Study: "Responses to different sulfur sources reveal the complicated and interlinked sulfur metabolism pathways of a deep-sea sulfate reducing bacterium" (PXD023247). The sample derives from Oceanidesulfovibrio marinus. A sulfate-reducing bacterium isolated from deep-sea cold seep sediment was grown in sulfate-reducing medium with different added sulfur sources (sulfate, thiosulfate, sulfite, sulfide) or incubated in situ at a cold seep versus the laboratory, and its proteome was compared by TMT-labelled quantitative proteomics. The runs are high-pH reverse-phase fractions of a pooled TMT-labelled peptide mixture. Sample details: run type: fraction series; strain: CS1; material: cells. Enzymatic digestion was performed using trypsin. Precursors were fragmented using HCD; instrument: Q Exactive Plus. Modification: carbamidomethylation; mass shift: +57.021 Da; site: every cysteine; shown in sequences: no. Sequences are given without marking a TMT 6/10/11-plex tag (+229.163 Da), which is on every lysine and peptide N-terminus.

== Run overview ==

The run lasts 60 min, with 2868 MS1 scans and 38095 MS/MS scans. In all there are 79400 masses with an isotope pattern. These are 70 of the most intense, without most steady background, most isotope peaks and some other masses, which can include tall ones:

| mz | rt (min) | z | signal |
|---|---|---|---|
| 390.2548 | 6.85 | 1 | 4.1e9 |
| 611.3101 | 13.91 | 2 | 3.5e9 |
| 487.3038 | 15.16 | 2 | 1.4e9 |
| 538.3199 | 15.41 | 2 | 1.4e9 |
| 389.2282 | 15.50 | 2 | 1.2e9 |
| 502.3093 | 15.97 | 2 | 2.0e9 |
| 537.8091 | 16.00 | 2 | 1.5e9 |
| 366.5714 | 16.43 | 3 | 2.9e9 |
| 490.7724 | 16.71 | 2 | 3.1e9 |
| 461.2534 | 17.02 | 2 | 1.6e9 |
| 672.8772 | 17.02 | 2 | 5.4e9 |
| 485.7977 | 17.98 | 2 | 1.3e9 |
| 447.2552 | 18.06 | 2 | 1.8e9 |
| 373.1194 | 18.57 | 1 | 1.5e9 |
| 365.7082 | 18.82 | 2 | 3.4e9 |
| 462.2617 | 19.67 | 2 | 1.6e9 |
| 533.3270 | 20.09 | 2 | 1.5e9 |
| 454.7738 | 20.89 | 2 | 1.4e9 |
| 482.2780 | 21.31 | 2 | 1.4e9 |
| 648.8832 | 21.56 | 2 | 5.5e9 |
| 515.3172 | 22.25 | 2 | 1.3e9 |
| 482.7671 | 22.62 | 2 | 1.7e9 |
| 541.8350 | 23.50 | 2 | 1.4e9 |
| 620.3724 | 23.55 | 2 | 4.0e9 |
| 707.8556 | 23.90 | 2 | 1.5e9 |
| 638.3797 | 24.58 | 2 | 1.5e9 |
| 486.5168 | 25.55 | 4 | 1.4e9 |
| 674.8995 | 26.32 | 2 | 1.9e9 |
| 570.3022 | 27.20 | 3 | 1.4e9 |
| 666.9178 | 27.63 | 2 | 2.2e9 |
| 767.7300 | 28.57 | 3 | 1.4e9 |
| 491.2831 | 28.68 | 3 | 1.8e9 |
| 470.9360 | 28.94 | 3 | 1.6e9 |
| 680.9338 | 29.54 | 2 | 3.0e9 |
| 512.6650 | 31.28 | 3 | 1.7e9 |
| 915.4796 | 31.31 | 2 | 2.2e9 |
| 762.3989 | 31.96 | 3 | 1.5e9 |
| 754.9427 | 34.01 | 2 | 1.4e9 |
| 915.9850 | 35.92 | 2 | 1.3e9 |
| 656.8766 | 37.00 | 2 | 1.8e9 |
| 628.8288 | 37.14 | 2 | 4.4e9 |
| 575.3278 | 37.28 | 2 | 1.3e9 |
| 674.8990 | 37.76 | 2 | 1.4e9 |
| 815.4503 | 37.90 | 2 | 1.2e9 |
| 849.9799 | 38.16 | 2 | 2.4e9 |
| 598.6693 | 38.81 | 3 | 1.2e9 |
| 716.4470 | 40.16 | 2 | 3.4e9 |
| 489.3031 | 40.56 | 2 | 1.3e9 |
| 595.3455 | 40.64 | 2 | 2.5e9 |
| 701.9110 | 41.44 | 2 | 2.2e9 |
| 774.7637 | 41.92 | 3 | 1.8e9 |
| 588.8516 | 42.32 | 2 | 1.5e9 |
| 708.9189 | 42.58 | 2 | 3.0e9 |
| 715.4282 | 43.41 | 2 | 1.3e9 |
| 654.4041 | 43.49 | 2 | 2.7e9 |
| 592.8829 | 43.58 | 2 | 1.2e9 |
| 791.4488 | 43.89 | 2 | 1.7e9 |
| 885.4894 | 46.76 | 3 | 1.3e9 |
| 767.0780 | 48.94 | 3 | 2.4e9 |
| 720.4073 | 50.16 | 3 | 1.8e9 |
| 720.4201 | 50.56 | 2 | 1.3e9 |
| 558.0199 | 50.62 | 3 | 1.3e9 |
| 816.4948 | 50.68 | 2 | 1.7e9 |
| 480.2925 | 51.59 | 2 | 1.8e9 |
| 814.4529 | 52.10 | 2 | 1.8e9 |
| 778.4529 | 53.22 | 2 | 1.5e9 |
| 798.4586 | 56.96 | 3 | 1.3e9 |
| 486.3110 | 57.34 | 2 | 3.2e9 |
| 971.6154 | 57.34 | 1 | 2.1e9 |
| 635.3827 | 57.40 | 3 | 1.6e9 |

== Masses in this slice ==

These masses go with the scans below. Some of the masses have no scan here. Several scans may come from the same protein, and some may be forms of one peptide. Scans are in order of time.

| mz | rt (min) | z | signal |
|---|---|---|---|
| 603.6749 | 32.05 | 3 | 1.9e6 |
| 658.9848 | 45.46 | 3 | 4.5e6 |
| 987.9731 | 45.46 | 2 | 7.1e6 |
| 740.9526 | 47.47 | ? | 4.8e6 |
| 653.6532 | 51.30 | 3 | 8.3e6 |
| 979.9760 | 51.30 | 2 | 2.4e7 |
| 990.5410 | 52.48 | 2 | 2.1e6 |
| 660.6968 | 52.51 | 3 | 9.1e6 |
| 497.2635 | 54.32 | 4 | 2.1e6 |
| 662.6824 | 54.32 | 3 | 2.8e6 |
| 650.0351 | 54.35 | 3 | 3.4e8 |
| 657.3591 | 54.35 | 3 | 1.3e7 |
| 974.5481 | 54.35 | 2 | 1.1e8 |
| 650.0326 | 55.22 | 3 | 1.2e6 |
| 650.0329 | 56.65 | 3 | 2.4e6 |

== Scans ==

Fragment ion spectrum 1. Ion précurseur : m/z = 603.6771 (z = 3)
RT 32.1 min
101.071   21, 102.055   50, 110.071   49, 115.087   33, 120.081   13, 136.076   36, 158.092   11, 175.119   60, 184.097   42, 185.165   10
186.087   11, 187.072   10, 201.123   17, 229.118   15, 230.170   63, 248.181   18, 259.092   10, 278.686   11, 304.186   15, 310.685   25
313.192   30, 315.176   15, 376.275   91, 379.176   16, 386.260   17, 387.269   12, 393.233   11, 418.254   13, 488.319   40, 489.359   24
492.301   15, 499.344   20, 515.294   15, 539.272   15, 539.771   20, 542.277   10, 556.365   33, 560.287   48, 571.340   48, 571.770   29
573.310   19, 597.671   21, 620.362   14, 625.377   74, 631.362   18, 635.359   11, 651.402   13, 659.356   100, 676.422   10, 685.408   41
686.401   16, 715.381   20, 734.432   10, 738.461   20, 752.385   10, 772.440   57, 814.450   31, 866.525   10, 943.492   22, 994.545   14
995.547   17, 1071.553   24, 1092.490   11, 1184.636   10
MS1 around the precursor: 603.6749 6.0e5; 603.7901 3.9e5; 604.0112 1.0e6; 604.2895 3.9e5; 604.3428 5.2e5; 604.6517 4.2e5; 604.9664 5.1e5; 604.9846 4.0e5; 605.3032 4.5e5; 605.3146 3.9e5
Explained peaks: 625.377 y5, 230.170 intact tag, 175.119 y1, 102.055 imm. E, 110.071 imm. H, 685.408 b5, 488.319 y4, 556.365 b4, 814.450 b6, 313.192 y5^2, 1071.553 b8, 943.492 b7, 597.671 precursor-H2O^3, 101.071 imm. Q, 738.461 y6, 499.344 b3, 386.260 b2, 304.186 y5-H2O^2, 387.269 y3, 158.092 y1-NH3, 866.525 y7, 1184.636 b9
Candidate: GVLGEEEQIHTIVR
Match probability: 99%
Alternatives: n/a

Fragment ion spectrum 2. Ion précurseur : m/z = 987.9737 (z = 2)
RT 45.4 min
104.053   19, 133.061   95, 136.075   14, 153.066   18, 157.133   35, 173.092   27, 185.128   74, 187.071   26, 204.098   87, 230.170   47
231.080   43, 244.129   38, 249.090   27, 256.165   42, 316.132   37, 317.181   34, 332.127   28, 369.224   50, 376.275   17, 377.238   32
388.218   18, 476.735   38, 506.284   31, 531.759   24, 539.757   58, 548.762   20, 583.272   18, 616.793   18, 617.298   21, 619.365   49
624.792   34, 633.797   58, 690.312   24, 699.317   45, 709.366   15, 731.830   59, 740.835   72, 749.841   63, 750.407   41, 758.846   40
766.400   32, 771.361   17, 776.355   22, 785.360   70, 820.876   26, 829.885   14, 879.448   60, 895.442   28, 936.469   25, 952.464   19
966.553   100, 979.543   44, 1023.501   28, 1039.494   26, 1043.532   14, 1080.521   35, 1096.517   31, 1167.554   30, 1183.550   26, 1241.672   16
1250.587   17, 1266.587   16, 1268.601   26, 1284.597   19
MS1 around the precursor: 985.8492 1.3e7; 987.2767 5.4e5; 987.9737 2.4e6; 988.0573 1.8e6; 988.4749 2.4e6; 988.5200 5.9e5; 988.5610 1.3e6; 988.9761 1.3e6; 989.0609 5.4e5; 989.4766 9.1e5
Explained peaks: 133.061 y1, 204.098 y2, 619.365 b3, 230.170 intact tag, 256.165 internal AAL, 244.129 internal TAA, 317.181 y3, 377.238 b1, 766.400 b4, 1096.517 b8, 506.284 b2, 895.442 b5, 1183.550 b9, 187.071 y2-NH3, 1039.494 b7, 104.053 imm. M, 952.464 b6, 1284.597 b10, 388.218 y4, 1266.587 b10-H2O
Candidate: FELM(ox)EGSGSTMTAALAN
Match probability: 70%
Alternatives: FELMEGSGSTM(ox)TAALAN [30%]

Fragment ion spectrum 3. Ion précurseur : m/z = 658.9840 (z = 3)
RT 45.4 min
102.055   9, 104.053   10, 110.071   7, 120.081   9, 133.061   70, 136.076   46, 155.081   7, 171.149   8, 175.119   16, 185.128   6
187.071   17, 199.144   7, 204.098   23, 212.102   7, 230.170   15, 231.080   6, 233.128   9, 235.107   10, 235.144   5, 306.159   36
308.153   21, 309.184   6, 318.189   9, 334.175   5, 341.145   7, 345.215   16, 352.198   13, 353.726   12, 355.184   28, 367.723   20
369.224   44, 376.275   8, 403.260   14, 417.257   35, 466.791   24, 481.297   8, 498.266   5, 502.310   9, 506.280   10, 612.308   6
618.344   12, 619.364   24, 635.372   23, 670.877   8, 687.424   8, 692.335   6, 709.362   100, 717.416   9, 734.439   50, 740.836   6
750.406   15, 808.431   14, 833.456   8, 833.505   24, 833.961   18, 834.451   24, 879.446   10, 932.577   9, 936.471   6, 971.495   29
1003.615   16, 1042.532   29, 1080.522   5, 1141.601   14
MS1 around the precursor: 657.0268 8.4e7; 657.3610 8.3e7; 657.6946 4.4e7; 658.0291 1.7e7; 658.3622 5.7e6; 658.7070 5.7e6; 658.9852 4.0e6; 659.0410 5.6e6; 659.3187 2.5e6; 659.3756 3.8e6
Explained peaks: 133.061 y1, 619.364 b3, 204.098 y2, 187.071 y2-NH3, 230.170 intact tag, 750.406 b4, 506.280 b2, 104.053 imm. M, 879.446 b5, 102.055 imm. E, 120.081 imm. F, 936.471 b6, 1080.522 b8
Candidate: FELMEGSGSTM(ox)TAALAN
Match probability: 99%
Alternatives: n/a

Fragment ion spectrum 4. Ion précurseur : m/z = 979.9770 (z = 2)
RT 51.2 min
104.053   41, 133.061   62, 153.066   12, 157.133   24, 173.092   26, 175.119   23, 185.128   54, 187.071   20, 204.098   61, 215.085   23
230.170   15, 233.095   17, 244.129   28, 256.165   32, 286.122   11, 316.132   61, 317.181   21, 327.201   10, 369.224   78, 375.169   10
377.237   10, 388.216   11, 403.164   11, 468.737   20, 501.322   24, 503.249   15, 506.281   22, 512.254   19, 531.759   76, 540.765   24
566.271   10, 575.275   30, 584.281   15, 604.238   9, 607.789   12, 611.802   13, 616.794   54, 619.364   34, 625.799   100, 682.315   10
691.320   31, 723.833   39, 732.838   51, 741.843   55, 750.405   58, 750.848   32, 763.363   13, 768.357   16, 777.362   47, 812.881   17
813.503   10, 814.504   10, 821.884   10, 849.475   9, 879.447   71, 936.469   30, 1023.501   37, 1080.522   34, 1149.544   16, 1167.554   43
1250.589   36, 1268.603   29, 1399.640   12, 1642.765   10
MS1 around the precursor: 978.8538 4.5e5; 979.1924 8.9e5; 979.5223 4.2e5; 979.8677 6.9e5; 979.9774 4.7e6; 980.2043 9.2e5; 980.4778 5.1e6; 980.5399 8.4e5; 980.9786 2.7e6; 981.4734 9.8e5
Against scan 3, this peptide measures about 15.99 Da lighter. Recurring here: scan 3's b2, b3, b4, b5, b6, b8, y1 and y2.
Explained peaks: 879.447 b5, 133.061 y1, 204.098 y2, 750.405 b4, 1167.554 b9, 104.053 imm. M, 1023.501 b7, 1250.589 b10-H2O, 619.364 b3, 1080.522 b8, 256.165 internal AAL, 936.469 b6, 1268.603 b10, 244.129 internal TAA, 506.281 b2, 317.181 y3, 187.071 y2-NH3, 1149.544 b9-H2O, 230.170 intact tag, 1399.640 b11, 388.216 y4, 377.237 b1, 1642.765 b14, 327.201 internal AALA, 375.169 internal MTAA
Candidate: FELMEGSGSTMTAALAN
Match probability: 99%
Alternatives: n/a

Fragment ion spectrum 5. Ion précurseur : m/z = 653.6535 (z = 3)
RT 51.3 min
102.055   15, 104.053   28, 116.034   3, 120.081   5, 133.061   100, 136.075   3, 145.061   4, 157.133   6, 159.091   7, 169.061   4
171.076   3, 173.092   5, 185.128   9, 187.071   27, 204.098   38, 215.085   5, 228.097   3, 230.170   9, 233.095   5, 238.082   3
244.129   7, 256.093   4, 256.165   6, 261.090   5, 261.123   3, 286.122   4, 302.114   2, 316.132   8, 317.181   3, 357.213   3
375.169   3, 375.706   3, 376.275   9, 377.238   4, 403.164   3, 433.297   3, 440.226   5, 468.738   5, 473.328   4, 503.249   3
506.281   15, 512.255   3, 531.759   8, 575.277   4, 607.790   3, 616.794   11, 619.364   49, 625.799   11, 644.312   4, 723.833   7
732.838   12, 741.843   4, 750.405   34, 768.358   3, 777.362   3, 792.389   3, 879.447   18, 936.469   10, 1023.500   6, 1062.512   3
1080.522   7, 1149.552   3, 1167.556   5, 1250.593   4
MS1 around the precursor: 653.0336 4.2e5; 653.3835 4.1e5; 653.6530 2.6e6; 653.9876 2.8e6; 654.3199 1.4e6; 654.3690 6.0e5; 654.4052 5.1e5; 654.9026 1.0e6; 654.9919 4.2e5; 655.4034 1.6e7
Same neutral mass as scan 4, at another charge and at about the same time. Recurring here: that scan's b5, b6, b7, b8, b9, y1, y2 and y3.
Explained peaks: 133.061 y1, 619.364 b3, 204.098 y2, 750.405 b4, 104.053 imm. M, 187.071 y2-NH3, 879.447 b5, 506.281 b2, 102.055 imm. E, 936.469 b6, 230.170 intact tag, 185.128 internal AL, 244.129 internal TAA, 1080.522 b8, 1023.500 b7, 157.133 internal AL-CO, 256.165 internal AAL, 120.081 imm. F, 261.090 internal ME, 1167.556 b9, 173.092 internal TA, 233.095 internal TM, 215.085 internal TM-H2O, 377.238 b1, 145.061 internal GS, 1250.593 b10-H2O, 317.181 y3, 375.169 internal MTAA, 1149.552 b9-H2O, 357.213 internal TAAL, 1062.512 b8-H2O, 116.034 y1-NH3, 792.389 y8
Candidate: FELMEGSGSTMTAALAN
Match probability: 99%
Alternatives: n/a

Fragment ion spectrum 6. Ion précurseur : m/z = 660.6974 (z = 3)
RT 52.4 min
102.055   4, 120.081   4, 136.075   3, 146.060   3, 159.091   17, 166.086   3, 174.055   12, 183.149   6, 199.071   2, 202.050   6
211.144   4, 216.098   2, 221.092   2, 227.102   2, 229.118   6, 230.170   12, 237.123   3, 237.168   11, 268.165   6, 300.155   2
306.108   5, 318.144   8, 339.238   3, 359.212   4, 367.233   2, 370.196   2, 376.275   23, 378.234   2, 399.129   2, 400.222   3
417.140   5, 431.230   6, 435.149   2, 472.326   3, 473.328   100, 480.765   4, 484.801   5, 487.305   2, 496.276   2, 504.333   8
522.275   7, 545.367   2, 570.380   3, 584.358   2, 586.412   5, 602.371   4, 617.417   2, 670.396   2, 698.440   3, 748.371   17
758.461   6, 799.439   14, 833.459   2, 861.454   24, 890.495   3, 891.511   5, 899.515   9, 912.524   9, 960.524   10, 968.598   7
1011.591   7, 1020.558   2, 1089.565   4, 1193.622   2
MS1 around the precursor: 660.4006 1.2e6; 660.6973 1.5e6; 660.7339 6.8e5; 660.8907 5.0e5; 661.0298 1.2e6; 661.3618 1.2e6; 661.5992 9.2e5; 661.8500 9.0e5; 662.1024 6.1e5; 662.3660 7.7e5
Explained peaks: 473.328 y2, 861.454 b5, 376.275 y1, 159.091 imm. W, 748.371 b4, 230.170 intact tag, 237.168 y2^2, 960.524 b6, 522.275 b2, 183.149 internal LP-CO, 229.118 internal VE, 306.108 internal SW(diox), 586.412 y3, 891.511 y5, 417.140 internal ESW(diox)-H2O, 359.212 b1, 211.144 internal LP, 1089.565 b7, 102.055 imm. E, 136.075 imm. Y, 833.459 a5, 1020.558 y6, 227.102 internal PE, 435.149 internal ESW(diox)
Candidate: EYPELVESW(diox)LPK
Match probability: 85%
Alternatives: n/a

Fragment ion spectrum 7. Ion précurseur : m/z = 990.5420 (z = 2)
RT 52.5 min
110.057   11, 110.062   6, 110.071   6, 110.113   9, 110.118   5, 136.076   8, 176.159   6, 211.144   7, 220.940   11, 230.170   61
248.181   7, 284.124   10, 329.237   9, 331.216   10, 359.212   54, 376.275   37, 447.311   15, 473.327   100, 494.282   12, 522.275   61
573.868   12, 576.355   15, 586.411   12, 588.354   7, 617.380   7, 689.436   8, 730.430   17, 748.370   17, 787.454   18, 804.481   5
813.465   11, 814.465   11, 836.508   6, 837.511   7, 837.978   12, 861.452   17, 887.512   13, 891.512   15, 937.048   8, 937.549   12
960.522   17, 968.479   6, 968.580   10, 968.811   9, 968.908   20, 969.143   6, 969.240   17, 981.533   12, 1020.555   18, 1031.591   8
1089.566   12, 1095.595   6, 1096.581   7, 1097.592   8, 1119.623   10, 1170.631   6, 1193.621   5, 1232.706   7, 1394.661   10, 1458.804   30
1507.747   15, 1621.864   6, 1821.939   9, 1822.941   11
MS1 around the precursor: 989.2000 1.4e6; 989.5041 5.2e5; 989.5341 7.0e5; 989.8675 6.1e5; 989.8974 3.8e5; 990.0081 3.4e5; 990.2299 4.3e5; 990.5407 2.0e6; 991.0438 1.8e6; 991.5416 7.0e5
Same neutral mass as scan 6, in a different charge state and at about the same time. The peaks in common include scan 6's b5, b6, b7, y1, y2, y3, y5 and y6.
Explained peaks: 473.327 y2, 522.275 b2, 230.170 intact tag, 359.212 b1, 376.275 y1, 1458.804 y10, 1020.555 y6, 787.454 y4-NH3, 861.452 b5, 748.370 b4, 960.522 b6, 891.512 y5, 1507.747 b10, 494.282 a2, 586.411 y3, 1089.566 b7, 981.533 precursor-H2O^2, 1119.623 y7, 331.216 a1, 1394.661 b9, 136.076 imm. Y, 211.144 internal LP, 1232.706 y8, 1621.864 y11, 804.481 y4
Candidate: EYPELVESW(diox)LPK
Match probability: 90%
Alternatives: n/a

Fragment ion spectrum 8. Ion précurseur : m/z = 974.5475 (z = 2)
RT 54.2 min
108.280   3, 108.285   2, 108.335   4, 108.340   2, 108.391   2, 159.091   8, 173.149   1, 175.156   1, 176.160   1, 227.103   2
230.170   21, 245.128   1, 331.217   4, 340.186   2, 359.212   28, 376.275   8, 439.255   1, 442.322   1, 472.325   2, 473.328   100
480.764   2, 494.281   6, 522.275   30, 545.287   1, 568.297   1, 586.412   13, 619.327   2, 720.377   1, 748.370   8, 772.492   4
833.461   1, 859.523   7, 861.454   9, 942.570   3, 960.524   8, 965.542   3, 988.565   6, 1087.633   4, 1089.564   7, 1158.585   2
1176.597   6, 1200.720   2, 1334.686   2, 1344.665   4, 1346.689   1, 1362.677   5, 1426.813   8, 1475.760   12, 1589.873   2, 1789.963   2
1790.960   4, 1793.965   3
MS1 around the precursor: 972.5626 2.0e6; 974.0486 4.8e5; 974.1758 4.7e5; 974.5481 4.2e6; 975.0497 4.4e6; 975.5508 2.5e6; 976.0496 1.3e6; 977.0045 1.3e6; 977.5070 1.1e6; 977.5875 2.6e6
Relative to scan 7, this peptide measures about 31.99 Da lighter. Shared peaks include that scan's b2, b4, b5, b6, b7, y1, y2 and y3. Shifted by that mass: that scan's b9 to 1362.677, b10 to 1475.760, y4 to 772.492, y5 to 859.523, y6 to 988.565.
Explained peaks: 473.328 y2, 522.275 b2, 359.212 b1, 230.170 intact tag, 586.412 y3, 1475.760 b10, 861.454 b5, 748.370 b4, 1426.813 y10, 376.275 y1, 159.091 imm. W, 960.524 b6, 1089.564 b7, 859.523 y5, 494.281 a2, 988.565 y6, 1176.597 b8, 1362.677 b9, 331.217 a1, 1344.665 b9-H2O, 772.492 y4, 1087.633 y7, 965.542 precursor-H2O^2, 1158.585 b8-H2O, 340.186 internal PEL, 1589.873 y11, 1334.686 a9, 1200.720 y8, 227.103 internal PE, 619.327 b3, 439.255 internal PELV, 833.461 a5, 568.297 internal PELVE, 720.377 a4
Candidate: EYPELVESWLPK
Match probability: 99%
Alternatives: n/a

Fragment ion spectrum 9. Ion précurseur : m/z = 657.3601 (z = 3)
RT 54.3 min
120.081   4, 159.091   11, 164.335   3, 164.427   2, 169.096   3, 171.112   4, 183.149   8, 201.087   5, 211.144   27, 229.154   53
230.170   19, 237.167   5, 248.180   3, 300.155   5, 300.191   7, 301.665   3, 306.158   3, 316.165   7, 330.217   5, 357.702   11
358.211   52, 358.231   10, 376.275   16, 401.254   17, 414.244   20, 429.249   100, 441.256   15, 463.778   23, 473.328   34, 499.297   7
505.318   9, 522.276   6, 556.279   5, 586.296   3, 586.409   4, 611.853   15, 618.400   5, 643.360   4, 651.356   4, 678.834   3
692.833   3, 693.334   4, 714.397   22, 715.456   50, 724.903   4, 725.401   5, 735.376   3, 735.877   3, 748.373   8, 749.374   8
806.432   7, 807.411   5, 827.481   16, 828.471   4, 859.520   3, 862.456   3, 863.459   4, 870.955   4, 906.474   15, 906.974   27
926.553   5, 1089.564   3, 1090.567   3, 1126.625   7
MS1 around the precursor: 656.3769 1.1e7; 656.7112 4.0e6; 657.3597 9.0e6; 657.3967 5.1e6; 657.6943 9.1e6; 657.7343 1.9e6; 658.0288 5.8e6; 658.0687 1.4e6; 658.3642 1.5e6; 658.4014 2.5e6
Relative to scan 8, the neutral mass is about 21.98 Da heavier. Recurring here: that scan's b2, b4, y1, y2, y3 and y5.
Explained peaks: 473.328 y2, 230.170 intact tag, 376.275 y1, 611.853 y8^2, 159.091 imm. W, 748.373 b4, 806.432 y11^2, 522.276 b2, 237.167 y2^2, 725.401 y10^2 iso1, 724.903 y10^2, 586.409 y3, 651.356 precursor-H2O^3, 859.520 y5
Candidate: EYPELVESWLPK plus a sodium ion in place of a proton (+21.982 Da), site not determined
Match probability: 90%
Alternatives: n/a

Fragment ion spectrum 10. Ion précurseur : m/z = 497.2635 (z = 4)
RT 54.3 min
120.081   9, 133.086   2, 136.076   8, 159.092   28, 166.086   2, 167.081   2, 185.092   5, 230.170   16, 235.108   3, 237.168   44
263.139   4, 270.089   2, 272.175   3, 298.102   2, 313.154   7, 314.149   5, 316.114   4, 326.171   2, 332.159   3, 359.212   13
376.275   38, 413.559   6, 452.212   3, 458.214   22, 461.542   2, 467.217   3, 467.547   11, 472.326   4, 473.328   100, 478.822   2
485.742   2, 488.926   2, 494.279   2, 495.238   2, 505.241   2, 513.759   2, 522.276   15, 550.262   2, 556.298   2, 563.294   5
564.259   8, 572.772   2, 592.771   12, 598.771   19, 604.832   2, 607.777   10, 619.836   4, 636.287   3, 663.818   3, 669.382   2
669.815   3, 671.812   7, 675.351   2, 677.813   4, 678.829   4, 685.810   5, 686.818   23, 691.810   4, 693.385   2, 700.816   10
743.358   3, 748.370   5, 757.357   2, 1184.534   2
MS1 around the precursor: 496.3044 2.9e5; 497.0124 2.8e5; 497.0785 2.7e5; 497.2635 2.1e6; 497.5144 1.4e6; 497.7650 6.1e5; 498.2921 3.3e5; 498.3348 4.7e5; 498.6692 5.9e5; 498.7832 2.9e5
Explained peaks: none
Candidate: unidentified

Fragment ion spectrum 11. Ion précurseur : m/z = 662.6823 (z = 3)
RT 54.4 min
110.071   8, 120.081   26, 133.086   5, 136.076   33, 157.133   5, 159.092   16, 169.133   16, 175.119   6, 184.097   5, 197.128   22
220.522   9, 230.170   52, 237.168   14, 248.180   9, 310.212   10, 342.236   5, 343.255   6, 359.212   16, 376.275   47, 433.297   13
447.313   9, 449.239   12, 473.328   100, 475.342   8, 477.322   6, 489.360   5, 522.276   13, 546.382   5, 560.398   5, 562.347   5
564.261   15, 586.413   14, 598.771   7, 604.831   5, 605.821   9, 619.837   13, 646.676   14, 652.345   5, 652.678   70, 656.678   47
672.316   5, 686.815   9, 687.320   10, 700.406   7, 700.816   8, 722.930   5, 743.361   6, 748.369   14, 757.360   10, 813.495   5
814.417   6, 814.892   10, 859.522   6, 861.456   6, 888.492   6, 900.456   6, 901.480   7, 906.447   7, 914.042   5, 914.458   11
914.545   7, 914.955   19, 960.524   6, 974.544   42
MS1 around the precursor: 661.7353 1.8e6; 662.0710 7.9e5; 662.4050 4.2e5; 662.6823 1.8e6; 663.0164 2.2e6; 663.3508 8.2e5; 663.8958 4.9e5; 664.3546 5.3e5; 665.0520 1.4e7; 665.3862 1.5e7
Against scan 8, this peptide measures about 37.94 Da heavier. Recurring here: scan 8's b2, b4, b5, b6, y1, y2, y3 and y5.
Explained peaks: 473.328 y2, 230.170 intact tag, 376.275 y1, 656.678 precursor-H2O^3, 136.076 imm. Y, 359.212 b1, 159.092 imm. W, 748.369 b4, 237.168 y2^2, 586.413 y3, 619.837 y8^2, 522.276 b2, 960.524 b6, 859.522 y5, 861.456 b5, 814.417 y11^2
Candidate: EYPELVESWLPK + a calcium ion in place of two protons (+37.947 Da) (site open)
Match probability: 90%
Alternatives: n/a

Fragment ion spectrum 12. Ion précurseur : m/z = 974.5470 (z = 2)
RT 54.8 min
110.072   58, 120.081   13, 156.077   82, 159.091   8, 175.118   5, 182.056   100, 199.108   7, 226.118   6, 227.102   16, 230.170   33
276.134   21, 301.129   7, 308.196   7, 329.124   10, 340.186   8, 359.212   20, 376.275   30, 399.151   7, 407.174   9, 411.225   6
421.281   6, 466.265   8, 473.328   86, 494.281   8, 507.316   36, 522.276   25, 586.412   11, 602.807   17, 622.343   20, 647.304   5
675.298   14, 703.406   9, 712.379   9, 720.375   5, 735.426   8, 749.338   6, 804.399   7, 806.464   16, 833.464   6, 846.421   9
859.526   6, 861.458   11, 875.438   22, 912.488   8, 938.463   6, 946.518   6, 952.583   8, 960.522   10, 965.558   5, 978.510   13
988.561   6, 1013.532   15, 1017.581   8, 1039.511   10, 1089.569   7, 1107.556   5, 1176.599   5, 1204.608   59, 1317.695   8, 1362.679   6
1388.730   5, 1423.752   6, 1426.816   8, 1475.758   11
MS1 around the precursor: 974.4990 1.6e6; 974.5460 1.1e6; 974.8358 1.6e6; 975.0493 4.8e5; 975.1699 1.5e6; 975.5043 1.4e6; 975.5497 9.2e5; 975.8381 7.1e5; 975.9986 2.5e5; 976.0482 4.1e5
The same precursor as scan 8. Shared peaks include scan 8's b9, b10, y1, y2, y3, y5, y6 and y10.
Explained peaks: 473.328 y2, 230.170 intact tag, 376.275 y1, 522.276 b2, 359.212 b1, 586.412 y3, 1475.758 b10, 861.458 b5, 960.522 b6, 1426.816 y10, 159.091 imm. W, 340.186 internal PEL, 494.281 a2, 1089.569 b7, 988.561 y6, 1362.679 b9, 833.464 a5, 859.526 y5, 1176.599 b8
Candidate: EYPELVESWLPK
Match probability: 99%
Alternatives: n/a

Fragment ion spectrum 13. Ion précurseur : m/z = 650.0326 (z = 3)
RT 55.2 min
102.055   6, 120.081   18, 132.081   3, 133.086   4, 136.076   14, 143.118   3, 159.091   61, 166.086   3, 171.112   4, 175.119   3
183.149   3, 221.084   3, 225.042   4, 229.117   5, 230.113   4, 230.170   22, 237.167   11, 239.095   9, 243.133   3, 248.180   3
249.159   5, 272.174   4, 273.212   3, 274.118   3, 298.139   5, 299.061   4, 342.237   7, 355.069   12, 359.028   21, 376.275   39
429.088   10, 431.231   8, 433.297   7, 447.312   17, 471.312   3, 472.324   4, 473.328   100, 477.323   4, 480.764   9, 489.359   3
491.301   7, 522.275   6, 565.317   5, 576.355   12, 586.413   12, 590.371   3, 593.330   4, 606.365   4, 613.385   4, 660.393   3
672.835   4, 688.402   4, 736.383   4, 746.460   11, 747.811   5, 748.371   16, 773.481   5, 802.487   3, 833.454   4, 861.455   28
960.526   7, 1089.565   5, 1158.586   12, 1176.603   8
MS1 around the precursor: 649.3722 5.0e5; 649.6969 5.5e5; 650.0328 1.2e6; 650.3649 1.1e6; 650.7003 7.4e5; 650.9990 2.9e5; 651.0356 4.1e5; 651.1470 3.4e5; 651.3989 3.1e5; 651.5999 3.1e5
The same neutral mass as scan 12, in a different charge state and at about the same time. Recurring here: that scan's b2, b5, b6, b7, b8, y1, y2 and y3.
Explained peaks: 473.328 y2, 159.091 imm. W, 376.275 y1, 861.455 b5, 230.170 intact tag, 748.371 b4, 136.076 imm. Y, 586.413 y3, 1158.586 b8-H2O, 237.167 y2^2, 1176.603 b8, 960.526 b6, 522.275 b2, 102.055 imm. E, 229.117 internal VE, 1089.565 b7, 833.454 a5, 243.133 internal EL, 274.118 internal SW
Candidate: EYPELVESWLPK
Match probability: 99%
Alternatives: n/a

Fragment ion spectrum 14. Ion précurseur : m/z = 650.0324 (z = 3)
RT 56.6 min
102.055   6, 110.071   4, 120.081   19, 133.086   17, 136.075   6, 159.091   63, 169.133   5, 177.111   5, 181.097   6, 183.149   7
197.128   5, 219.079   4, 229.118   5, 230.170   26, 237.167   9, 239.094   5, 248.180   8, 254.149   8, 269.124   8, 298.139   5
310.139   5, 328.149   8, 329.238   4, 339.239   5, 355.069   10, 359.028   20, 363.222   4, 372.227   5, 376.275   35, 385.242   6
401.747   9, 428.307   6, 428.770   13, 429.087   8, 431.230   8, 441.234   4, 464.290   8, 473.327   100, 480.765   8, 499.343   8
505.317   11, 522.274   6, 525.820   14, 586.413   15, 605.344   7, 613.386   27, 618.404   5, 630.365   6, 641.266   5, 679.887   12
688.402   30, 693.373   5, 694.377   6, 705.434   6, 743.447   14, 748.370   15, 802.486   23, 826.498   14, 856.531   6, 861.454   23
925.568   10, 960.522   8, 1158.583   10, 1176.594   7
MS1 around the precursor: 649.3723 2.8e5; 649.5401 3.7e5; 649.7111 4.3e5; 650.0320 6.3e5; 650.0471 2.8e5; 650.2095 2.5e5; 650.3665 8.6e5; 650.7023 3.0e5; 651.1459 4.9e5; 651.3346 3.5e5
Same precursor as scan 13. Recurring here: that scan's b4, b5, b6, b8, y1, y2, y2^2 and y3.
Explained peaks: 473.327 y2, 159.091 imm. W, 376.275 y1, 230.170 intact tag, 861.454 b5, 748.370 b4, 586.413 y3, 1158.583 b8-H2O, 237.167 y2^2, 960.522 b6, 1176.594 b8, 102.055 imm. E, 522.274 b2, 136.075 imm. Y
Candidate: EYPELVESWLPK
Match probability: 99%
Alternatives: n/a

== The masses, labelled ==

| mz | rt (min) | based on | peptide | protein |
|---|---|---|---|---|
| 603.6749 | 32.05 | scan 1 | GVLGEEEQIHTIVR | Glycine betaine ABC transporter substrate-binding protein (A0ABX6NBV0) |
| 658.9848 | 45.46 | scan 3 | FELMEGSGSTM(ox)TAALAN | Glycine betaine ABC transporter substrate-binding protein (A0ABX6NBV0) |
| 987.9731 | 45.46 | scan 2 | FELM(ox)EGSGSTMTAALAN (site uncertain) | Glycine betaine ABC transporter substrate-binding protein (A0ABX6NBV0) |
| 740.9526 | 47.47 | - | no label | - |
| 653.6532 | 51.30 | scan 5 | FELMEGSGSTMTAALAN | Glycine betaine ABC transporter substrate-binding protein (A0ABX6NBV0) |
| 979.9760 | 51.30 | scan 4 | FELMEGSGSTMTAALAN | Glycine betaine ABC transporter substrate-binding protein (A0ABX6NBV0) |
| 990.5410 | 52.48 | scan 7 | EYPELVESW(diox)LPK | Glycine betaine ABC transporter substrate-binding protein (A0ABX6NBV0) |
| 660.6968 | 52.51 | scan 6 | EYPELVESW(diox)LPK | Glycine betaine ABC transporter substrate-binding protein (A0ABX6NBV0) |
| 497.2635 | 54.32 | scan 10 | no label | - |
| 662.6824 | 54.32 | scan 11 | EYPELVESWLPK with a calcium ion in place of two protons (+37.947 Da) (unlocalised) | Glycine betaine ABC transporter substrate-binding protein (A0ABX6NBV0) |
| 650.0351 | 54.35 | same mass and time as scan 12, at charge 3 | EYPELVESWLPK | Glycine betaine ABC transporter substrate-binding protein (A0ABX6NBV0) |
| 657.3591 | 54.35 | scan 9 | EYPELVESWLPK with a sodium ion in place of a proton (+21.982 Da) (unlocalised) | Glycine betaine ABC transporter substrate-binding protein (A0ABX6NBV0) |
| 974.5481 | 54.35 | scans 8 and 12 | EYPELVESWLPK | Glycine betaine ABC transporter substrate-binding protein (A0ABX6NBV0) |
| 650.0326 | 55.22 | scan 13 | EYPELVESWLPK | Glycine betaine ABC transporter substrate-binding protein (A0ABX6NBV0) |
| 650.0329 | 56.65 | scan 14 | EYPELVESWLPK | Glycine betaine ABC transporter substrate-binding protein (A0ABX6NBV0) |

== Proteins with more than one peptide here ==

- Scans 1, 2, 3, 4, 5, 6, 7, 8, 9, 11, 12, 13 and 14: 3 peptides of Glycine betaine ABC transporter substrate-binding protein (E8L03_01720, A0ABX6NBV0). These scans cover residues 164-180, 212-225 and 274-285 of its 286 residues.